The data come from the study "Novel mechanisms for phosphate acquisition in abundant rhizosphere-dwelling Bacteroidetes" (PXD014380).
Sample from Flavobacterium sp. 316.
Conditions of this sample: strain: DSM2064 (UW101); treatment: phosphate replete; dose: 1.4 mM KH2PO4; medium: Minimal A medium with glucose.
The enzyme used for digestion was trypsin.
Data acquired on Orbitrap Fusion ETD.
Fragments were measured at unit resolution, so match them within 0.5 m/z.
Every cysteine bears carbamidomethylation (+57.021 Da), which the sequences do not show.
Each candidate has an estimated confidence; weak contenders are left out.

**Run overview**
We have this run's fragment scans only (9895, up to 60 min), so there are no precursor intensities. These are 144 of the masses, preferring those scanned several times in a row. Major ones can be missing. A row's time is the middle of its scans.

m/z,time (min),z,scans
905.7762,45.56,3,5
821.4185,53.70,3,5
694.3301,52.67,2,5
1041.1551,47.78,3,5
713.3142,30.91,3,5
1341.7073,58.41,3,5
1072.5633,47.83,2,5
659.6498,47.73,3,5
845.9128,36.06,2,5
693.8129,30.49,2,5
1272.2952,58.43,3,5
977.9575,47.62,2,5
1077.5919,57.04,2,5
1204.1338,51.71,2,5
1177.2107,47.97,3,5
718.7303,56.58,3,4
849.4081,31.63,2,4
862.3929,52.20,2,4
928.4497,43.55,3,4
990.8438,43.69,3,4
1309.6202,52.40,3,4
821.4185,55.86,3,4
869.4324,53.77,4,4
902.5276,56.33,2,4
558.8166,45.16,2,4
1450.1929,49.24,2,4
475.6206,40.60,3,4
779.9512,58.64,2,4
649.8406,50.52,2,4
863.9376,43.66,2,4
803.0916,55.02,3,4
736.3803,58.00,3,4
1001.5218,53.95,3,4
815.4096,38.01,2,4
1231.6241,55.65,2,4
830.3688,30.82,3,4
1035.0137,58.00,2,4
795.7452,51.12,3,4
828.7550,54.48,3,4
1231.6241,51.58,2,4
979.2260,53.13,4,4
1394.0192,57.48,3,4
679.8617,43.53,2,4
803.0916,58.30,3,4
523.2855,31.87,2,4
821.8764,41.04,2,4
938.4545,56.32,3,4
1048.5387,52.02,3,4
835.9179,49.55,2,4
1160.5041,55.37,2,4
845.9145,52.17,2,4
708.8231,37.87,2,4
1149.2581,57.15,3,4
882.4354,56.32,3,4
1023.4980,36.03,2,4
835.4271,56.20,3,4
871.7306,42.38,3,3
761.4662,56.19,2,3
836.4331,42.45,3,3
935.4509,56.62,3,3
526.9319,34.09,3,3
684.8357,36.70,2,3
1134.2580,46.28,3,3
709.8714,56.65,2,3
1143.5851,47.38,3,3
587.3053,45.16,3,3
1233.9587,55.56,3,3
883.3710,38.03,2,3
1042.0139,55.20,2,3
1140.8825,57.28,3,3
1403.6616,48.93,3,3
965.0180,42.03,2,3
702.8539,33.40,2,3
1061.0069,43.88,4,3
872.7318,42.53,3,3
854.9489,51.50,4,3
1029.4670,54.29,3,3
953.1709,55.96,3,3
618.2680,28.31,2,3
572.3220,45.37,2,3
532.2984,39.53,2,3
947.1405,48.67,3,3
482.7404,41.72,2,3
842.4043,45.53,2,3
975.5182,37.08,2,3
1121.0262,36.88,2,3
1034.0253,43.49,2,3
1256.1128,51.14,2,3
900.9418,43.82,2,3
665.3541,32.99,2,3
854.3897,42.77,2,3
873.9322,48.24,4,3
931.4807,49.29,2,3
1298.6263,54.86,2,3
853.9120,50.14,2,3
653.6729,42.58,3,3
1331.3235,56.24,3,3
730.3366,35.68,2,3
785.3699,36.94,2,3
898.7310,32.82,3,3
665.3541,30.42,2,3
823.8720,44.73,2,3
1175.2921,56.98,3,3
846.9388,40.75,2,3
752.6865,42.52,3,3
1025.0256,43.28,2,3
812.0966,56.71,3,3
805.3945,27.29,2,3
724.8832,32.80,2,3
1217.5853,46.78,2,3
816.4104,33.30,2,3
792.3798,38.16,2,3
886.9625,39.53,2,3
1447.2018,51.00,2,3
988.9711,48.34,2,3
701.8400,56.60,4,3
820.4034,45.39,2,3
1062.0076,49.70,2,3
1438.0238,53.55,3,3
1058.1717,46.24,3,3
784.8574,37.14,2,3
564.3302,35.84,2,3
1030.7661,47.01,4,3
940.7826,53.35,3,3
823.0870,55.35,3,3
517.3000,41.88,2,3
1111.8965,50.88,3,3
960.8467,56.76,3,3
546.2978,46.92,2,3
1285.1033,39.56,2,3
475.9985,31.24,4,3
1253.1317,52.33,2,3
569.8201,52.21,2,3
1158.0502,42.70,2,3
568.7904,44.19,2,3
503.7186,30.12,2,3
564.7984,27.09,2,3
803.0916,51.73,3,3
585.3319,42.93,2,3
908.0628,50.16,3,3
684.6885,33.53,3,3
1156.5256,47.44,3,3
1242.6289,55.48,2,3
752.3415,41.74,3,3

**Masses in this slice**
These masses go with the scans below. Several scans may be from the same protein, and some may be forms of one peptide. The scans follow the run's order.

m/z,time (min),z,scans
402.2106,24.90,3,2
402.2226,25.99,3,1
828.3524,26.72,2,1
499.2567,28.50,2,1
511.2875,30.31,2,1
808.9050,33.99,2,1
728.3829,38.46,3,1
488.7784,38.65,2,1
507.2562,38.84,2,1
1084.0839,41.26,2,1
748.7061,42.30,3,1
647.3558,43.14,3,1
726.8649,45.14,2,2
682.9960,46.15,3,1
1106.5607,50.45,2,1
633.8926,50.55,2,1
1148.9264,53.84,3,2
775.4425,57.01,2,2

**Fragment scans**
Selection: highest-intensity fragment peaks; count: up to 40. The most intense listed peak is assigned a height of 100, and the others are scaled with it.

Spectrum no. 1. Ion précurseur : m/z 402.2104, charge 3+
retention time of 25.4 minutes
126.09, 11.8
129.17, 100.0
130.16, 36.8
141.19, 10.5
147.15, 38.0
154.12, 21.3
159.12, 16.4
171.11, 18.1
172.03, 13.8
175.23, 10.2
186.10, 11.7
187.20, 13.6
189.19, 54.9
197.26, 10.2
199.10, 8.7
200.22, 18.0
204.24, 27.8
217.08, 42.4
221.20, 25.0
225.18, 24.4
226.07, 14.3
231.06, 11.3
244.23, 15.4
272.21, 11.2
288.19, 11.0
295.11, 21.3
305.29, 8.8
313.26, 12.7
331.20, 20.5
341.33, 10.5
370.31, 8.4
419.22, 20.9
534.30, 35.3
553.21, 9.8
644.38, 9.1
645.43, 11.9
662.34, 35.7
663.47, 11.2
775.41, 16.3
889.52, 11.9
Peaks accounted for: y1-H2O (129.17), y1 (147.15), a2 (159.12), b2 (187.20), y2 (204.24), b5²⁺ (272.21), a3 or y3-NH3 (288.19), y3 (305.29), y4 (419.22), y5 (534.30), y10²⁺ (553.21), y6-H2O (644.38), y6 (662.34), y6 M+1 (663.47), y7 (775.41), y8 (889.52)
Interpretation: VSENLKDNTGK - confident
Source protein: Delta-aminolevulinic acid dehydratase (hemB, A0AAC9CZC7, Flavobacterium anhuiense)

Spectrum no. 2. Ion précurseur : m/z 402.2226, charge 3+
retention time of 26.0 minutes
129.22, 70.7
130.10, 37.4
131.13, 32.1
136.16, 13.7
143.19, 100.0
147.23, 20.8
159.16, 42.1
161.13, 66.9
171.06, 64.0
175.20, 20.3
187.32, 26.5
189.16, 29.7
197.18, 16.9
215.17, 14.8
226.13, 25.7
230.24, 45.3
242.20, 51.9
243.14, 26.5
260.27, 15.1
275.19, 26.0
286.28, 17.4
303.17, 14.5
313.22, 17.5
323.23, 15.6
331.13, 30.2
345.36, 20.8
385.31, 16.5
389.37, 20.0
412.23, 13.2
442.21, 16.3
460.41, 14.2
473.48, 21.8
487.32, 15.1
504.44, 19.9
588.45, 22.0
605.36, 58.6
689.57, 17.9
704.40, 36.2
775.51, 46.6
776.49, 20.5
Peaks accounted for: y1-H2O (129.22), y1 (147.23), a2 (161.13), b2-H2O (171.06), b2 (189.16), b6-H2O²⁺ or b3-H2O (242.20), b3 (260.27), y2 (275.19), y5²⁺ or a4 (303.17), b4-H2O (313.22), b4 (331.13), y3 (389.37), b5-H2O (412.23), y9²⁺ (473.48), y4-NH3 (487.32), y4 (504.44), y5 (605.36), y6 (704.40), y7 (775.51), y7 M+1 (776.49)
Interpretation: TSAAVAVTDNKK - confident
Source protein: Aminotransferase (NU08_2004, A0A444W0C3, Flavobacterium anhuiense)

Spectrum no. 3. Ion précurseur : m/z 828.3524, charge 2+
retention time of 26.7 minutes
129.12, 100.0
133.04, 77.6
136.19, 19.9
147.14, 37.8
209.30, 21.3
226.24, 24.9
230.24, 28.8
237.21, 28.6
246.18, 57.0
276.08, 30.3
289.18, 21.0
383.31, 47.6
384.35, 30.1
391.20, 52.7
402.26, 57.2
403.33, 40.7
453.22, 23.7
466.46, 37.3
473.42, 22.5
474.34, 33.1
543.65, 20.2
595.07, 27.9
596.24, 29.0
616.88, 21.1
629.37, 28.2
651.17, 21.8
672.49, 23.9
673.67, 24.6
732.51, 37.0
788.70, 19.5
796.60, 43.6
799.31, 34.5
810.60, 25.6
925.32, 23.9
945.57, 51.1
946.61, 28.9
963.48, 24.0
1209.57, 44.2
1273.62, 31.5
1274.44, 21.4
Peaks accounted for: b2 (129.12), Imm-Y (136.19), y1 (147.14), y2 (246.18), b3 (289.18), y3 (383.31), b9-H2O²⁺ (473.42), b6-H2O (629.37), b9 (963.48), b11 (1273.62), b11 M+1 (1274.44)
Interpretation: GACDDKGQMYM[Oxidation]HVK - tentative; else GACDDKGQM[Oxidation]YMHVK - tentative
The site of the modification is ambiguous.
Source protein: Acetylornithine deacetylase/Succinyl-diaminopimelate desuccinylase (BB050_01256, A0A1G5B7J1, Flavobacterium anhuiense)

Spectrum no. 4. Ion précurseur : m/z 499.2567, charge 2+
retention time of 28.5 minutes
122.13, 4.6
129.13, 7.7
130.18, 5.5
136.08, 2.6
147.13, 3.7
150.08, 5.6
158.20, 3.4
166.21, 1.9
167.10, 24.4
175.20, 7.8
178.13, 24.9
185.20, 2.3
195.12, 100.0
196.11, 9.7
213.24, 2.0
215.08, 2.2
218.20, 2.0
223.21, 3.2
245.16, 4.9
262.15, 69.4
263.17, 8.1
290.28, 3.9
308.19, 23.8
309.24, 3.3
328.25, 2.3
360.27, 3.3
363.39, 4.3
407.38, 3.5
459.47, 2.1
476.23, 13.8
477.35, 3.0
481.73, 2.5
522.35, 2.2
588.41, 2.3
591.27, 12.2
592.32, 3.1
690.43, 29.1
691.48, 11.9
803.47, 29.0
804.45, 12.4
Peaks accounted for: none
Interpretation: not identified

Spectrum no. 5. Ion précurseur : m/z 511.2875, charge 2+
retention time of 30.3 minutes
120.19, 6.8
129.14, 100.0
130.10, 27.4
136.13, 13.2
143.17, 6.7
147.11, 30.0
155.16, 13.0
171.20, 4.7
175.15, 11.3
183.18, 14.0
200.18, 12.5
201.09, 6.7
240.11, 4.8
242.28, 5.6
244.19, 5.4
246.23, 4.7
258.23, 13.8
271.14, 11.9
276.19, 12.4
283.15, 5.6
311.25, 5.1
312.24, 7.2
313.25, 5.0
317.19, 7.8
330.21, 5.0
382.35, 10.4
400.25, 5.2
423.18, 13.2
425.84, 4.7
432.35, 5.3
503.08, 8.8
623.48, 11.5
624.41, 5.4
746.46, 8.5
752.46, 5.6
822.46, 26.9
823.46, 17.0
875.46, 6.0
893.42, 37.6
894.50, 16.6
Peaks accounted for: Imm-F (120.19), y1-H2O (129.14), y1 (147.11), b2-NH3 (183.18), b2 (200.18), y2-H2O (258.23), b3 (271.14), y2 (276.19), y5²⁺ (312.24), y3 (423.18), prec-NH3²⁺ (503.08), y5 (623.48), y5 M+1 (624.41), b7 (746.46), y7 (822.46), y7 M+1 (823.46), y8 (893.42), y8 M+1 (894.50)
Interpretation: KAAQLSFEK - confident
Source protein: Redox protein (BB050_01123, A0AAC9D042, Flavobacterium anhuiense)

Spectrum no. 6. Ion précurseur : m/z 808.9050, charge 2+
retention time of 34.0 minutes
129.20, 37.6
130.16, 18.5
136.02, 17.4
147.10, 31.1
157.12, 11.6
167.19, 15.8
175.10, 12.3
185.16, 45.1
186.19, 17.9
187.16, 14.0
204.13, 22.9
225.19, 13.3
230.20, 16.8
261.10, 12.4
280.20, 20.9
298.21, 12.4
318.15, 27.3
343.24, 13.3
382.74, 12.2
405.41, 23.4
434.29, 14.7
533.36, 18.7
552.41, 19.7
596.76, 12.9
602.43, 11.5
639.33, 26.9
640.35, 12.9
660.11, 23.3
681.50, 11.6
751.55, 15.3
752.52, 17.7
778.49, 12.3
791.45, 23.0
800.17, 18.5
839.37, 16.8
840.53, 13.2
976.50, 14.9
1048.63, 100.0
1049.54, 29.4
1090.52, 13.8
Peaks accounted for: none
Interpretation: no confident match

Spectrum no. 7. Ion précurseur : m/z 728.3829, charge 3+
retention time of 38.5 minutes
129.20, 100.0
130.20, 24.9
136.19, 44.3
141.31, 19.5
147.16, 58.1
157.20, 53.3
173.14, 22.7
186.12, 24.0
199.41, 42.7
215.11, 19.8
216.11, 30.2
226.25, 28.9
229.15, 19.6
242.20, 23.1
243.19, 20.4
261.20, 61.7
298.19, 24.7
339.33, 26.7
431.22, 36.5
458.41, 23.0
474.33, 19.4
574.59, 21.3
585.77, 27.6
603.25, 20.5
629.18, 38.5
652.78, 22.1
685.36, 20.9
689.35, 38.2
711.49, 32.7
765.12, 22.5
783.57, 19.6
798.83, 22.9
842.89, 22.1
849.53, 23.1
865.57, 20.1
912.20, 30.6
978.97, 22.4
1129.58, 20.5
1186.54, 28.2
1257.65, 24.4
Peaks accounted for: a2 or y1-H2O (129.20), Imm-Y (136.19), y1 (147.16), b2 (157.20), y2-H2O (186.12), y3 (261.20), y5-NH3 (458.41), y6 (574.59), y17³⁺ (652.78), y12²⁺ (685.36), y7 (689.35), y17²⁺ (978.97)
Interpretation: VGANENTEIKFYKDVTIGGK - fairly confident
Source protein: Asparagine synthetase B (NU08_3385, A0A444VV85, Flavobacterium anhuiense)

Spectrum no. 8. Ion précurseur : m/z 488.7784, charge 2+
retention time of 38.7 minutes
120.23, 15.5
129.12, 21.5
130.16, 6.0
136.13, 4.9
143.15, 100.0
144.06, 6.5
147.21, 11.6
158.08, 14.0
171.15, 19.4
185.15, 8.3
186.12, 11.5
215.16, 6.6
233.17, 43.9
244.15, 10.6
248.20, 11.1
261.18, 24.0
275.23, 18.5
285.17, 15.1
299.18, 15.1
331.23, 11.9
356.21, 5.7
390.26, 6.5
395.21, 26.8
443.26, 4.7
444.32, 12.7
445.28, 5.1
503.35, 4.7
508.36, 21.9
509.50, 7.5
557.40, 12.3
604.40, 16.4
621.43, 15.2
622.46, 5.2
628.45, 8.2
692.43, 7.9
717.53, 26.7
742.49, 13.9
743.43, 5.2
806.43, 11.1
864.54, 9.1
Peaks accounted for: y1-H2O (129.12), a2 (143.15), y1 (147.21), b2 (171.15), y2 (248.20), b3 (285.17), b4 (356.21), y3 (395.21), y4 (508.36), y4 M+1 (509.50), y5-NH3 (604.40), y5 (621.43), y5 M+1 (622.46), y6 (692.43), y7 (806.43)
Interpretation: GINALIM[Oxidation]TK - confident
Source protein: Acyl-CoA dehydrogenase (SAMN02927916_3523, A0ABY0LZF6, Flavobacterium anhuiense)

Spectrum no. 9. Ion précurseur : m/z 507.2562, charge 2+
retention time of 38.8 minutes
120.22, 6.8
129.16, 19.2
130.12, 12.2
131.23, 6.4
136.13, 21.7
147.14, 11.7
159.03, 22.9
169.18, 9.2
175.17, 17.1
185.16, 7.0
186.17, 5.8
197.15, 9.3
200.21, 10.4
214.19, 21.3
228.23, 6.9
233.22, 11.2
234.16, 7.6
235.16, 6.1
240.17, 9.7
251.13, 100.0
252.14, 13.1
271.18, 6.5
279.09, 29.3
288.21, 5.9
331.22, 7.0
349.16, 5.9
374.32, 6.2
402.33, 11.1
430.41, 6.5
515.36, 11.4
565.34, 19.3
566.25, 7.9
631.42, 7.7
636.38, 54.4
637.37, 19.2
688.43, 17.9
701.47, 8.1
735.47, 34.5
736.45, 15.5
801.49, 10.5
Peaks accounted for: Imm-Y (136.13), y1 (175.17), a2 (251.13), y2-NH3 (271.18), b2 (279.09), y2 (288.21), y3 (402.33), y4 (565.34), y4 M+1 (566.25), y5 (636.38), y5 M+1 (637.37), y6 (735.47), y6 M+1 (736.45)
Interpretation: DYVAYNLR - confident
Source protein: Tetratricopeptide repeat protein (NU08_3291, A0A444VVU1, Flavobacterium anhuiense)

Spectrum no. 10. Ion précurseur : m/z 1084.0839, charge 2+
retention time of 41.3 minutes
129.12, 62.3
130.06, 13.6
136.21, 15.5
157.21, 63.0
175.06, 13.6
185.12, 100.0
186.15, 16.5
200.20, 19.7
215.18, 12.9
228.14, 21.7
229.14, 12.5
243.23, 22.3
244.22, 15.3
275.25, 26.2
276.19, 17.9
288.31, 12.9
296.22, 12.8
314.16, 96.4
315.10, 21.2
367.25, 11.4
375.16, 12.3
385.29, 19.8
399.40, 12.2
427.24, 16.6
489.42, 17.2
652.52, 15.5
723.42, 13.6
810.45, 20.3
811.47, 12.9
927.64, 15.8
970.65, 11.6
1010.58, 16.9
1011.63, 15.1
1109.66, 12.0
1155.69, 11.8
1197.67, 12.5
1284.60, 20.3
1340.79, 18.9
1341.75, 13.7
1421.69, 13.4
Peaks accounted for: none
Interpretation: unidentified

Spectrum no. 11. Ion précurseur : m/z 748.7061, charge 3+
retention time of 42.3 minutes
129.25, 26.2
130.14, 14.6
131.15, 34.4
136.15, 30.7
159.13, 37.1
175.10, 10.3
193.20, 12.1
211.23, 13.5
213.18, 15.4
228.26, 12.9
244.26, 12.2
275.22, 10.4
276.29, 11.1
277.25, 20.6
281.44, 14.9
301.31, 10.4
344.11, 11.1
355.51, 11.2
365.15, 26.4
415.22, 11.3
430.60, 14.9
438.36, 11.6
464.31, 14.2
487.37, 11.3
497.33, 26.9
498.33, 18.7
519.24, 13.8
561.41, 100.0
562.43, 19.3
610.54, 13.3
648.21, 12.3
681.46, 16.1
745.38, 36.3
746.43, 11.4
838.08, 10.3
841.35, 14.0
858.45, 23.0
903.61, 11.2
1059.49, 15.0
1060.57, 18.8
Peaks accounted for: a2 (131.15), Imm-Y (136.15), b2 (159.13), y5²⁺ (281.44), y3 (365.15), y4 (464.31), y5 (561.41), y5 M+1 (562.43), b6 (648.21), y7 (745.38), y7 M+1 (746.43), y8 (858.45)
Interpretation: SAVQDFKNEM[Oxidation]GYIAIPVM[Oxidation]AK - fairly confident
Source protein: Outer membrane protein beta-barrel domain-containing protein (BB050_02377, A0AAC9D0F6, Flavobacterium anhuiense)

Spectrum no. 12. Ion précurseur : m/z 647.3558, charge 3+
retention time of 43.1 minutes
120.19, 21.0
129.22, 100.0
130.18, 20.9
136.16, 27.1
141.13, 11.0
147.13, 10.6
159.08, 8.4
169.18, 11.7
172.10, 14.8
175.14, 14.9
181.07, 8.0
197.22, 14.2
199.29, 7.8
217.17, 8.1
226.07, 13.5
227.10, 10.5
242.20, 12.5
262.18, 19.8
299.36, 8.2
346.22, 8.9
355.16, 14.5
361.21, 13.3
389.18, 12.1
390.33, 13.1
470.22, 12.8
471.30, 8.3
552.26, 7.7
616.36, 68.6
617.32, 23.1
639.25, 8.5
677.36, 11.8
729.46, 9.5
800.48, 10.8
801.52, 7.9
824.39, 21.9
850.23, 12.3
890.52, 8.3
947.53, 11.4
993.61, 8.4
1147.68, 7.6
Peaks accounted for: Imm-F (120.19), y1-H2O (129.22), Imm-Y (136.16), y1 (147.13), b2 (242.20), y2 (262.18), y3 (390.33), y5 (616.36), y5 M+1 (617.32), y6 (729.46), y7 (800.48), y15²⁺ (850.23), y16-H2O²⁺ (890.52), y8 (947.53), b9 (993.61), y10 (1147.68)
Interpretation: K[Methyl]VPAGYYSLFAIPEKDK - leaning
Source protein: Asparagine synthetase B (NU08_3385, A0A444VV85, Flavobacterium anhuiense), if the peptide is right

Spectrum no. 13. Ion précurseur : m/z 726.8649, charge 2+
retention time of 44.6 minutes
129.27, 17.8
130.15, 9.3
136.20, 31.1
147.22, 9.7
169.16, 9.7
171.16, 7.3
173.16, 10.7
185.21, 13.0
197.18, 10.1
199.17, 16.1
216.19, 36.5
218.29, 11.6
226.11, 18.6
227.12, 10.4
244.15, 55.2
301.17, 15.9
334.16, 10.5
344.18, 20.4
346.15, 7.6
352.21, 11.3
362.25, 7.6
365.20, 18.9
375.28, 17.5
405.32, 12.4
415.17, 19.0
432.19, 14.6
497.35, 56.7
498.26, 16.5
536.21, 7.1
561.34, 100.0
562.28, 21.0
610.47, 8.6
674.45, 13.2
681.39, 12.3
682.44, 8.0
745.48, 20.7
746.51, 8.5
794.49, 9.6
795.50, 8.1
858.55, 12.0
Against scan 11, the neutral mass is about 791.38 Da lighter. Shared peaks include that scan's y3, y5, y7 and y8.
Peaks accounted for: Imm-Y (136.20), y1 (147.22), a2 (216.19), y2 (218.29), b2-H2O (226.11), b2 (244.15), y3 (365.20), b3 (375.28), b4-NH3 (415.17), b4 (432.19), y5 (561.34), y5 M+1 (562.28), y6 (674.45), y7 (745.48), y7 M+1 (746.51), y8 (858.55)
Interpretation: NEMGYIAIPVM[Oxidation]AK - confident
Source protein: Outer membrane protein beta-barrel domain-containing protein (BB050_02377, A0AAC9D0F6, Flavobacterium anhuiense)

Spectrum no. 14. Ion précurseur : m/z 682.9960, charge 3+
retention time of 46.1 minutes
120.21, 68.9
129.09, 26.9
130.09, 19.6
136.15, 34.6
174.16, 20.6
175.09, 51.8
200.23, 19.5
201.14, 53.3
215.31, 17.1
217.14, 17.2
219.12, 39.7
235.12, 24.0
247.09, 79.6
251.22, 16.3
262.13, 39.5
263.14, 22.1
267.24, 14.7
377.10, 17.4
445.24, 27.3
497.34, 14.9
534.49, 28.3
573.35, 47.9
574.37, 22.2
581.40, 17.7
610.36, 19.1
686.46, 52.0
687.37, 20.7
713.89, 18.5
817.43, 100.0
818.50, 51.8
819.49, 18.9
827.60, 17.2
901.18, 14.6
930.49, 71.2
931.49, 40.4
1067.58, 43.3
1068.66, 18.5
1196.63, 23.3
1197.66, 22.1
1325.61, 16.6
Peaks accounted for: Imm-F (120.21), y1 (175.09), a2 (219.12), b2 (247.09), b3-NH3 (377.10), y4 (445.24), y9²⁺ (534.49), y5 (573.35), y5 M+1 (574.37), y6 (686.46), y6 M+1 (687.37), y12²⁺ (713.89), y7 (817.43), y7 M+1 (818.50), y14²⁺ (827.60), y15²⁺ (901.18), y8 (930.49), y8 M+1 (931.49), y9 (1067.58), y9 M+1 (1068.66), y10 (1196.63), y10 M+1 (1197.66), y11 (1325.61)
Interpretation: MDFNLTEEHLMIQQAAR - confident
Source protein: Acyl-CoA dehydrogenase (SAMN02927916_3523, A0ABY0LZF6, Flavobacterium anhuiense)

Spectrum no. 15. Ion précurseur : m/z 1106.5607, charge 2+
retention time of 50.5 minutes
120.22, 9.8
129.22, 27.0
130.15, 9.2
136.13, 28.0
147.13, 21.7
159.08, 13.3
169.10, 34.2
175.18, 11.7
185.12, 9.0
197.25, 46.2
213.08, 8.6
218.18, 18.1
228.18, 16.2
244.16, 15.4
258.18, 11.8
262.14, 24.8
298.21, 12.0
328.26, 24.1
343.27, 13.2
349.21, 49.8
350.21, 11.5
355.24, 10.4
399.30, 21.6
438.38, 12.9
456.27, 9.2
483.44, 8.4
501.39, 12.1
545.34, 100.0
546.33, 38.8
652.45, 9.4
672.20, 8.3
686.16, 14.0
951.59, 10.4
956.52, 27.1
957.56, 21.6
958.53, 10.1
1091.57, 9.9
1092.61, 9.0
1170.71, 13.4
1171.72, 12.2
Peaks accounted for: Imm-F (120.22), y1-H2O (129.22), Imm-Y (136.13), y1 (147.13), b2 (159.08), y2 (218.18), b3 (258.18), y3 (349.21), y3 M+1 (350.21), b5 (501.39), y5 (545.34), y5 M+1 (546.33)
Interpretation: SAVQDFKNEMGYIAIPVMAK - fairly confident
Source protein: Outer membrane protein beta-barrel domain-containing protein (BB050_02377, A0AAC9D0F6, Flavobacterium anhuiense)

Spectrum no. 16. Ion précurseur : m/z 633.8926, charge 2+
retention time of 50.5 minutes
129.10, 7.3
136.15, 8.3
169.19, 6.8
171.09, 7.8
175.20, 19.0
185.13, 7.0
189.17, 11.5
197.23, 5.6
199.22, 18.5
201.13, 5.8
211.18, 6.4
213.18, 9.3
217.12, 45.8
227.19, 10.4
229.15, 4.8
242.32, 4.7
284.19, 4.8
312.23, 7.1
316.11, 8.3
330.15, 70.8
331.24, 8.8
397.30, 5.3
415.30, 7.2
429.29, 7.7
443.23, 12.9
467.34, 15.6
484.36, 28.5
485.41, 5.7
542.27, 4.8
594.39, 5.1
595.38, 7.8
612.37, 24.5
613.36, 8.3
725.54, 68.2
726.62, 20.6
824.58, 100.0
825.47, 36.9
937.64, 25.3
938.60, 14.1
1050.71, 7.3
Peaks accounted for: y1 (175.20), a2 (189.17), b2-H2O (199.22), b2 (217.12), b3-H2O (312.23), b3 (330.15), a4 (415.30), b4 (443.23), b5 (542.27), y6 (725.54), y6 M+1 (726.62), y7 (824.58), y7 M+1 (825.47), y8 (937.64), y8 M+1 (938.60), y9 (1050.71)
Interpretation: TDLIVVQPLIR - confident
Source protein: Outer membrane protein beta-barrel domain-containing protein (SAMN02927916_2492, A0ABY0LTH4, Flavobacterium anhuiense)

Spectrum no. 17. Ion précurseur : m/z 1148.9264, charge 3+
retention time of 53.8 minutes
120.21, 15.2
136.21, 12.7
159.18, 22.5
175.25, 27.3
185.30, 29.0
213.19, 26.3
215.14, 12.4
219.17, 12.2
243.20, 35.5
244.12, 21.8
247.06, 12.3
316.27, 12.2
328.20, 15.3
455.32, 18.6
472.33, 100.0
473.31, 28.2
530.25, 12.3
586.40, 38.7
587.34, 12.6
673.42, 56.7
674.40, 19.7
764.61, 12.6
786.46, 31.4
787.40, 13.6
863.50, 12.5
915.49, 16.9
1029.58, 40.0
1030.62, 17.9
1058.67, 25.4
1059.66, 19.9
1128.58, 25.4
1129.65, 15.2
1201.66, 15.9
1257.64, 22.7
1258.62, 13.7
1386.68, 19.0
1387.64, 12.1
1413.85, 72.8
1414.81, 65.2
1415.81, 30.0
Peaks accounted for: none
Interpretation: unidentified

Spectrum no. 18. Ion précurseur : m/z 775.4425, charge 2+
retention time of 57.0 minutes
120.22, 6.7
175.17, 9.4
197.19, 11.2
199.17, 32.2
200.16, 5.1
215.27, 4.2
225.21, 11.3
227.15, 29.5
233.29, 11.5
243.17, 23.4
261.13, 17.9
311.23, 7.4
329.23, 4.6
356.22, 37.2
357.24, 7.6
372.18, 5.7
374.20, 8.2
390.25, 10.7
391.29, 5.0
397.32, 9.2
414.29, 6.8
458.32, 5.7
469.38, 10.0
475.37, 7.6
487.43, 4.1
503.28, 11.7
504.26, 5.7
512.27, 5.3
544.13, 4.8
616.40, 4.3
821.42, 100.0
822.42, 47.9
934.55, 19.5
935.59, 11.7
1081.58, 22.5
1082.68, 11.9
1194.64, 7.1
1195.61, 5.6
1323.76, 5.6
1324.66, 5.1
Peaks accounted for: none
Interpretation: not identified

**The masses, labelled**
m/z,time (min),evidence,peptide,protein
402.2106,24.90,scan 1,VSENLKDNTGK,hemB
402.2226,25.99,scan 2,TSAAVAVTDNKK,Aminotransferase (A0A444W0C3)
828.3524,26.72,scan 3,GACDDKGQMYM[Oxidation]HVK (site uncertain),Acetylornithine deacetylase/Succinyl-diaminopimelate desuccinylase (A0A1G5B7J1)
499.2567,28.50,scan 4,unassigned,-
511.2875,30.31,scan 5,KAAQLSFEK,Redox protein (A0AAC9D042)
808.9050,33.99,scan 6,unassigned,-
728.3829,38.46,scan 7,VGANENTEIKFYKDVTIGGK,Asparagine synthetase B (A0A444VV85)
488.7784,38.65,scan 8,GINALIM[Oxidation]TK,Acyl-CoA dehydrogenase (A0ABY0LZF6)
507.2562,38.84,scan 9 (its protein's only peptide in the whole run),DYVAYNLR,Tetratricopeptide repeat protein (A0A444VVU1) (rests on one peptide)
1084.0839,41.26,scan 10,unassigned,-
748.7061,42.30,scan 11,SAVQDFKNEM[Oxidation]GYIAIPVM[Oxidation]AK,Outer membrane protein beta-barrel domain-containing protein (A0AAC9D0F6)
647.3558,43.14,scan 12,K[Methyl]VPAGYYSLFAIPEKDK (uncertain),"Asparagine synthetase B (A0A444VV85), if the peptide is right"
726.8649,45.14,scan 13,NEMGYIAIPVM[Oxidation]AK,Outer membrane protein beta-barrel domain-containing protein (A0AAC9D0F6)
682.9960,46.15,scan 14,MDFNLTEEHLMIQQAAR,Acyl-CoA dehydrogenase (A0ABY0LZF6)
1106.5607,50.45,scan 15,SAVQDFKNEMGYIAIPVMAK,Outer membrane protein beta-barrel domain-containing protein (A0AAC9D0F6)
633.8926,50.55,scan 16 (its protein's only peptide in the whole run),TDLIVVQPLIR,Outer membrane protein beta-barrel domain-containing protein (A0ABY0LTH4) (rests on one peptide)
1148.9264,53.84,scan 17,unassigned,-
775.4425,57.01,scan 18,unassigned,-

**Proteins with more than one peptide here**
- Scans 8 and 14: 2 peptides of Acyl-CoA dehydrogenase (SAMN02927916_3523, A0ABY0LZF6, Flavobacterium anhuiense). These scans cover residues 1-17 and 180-188 of its 380 residues.
- Scans 11, 13 and 15: 2 peptides of Outer membrane protein beta-barrel domain-containing protein (BB050_02377, A0AAC9D0F6, Flavobacterium anhuiense). These scans cover residues 86-105 of its 186 residues.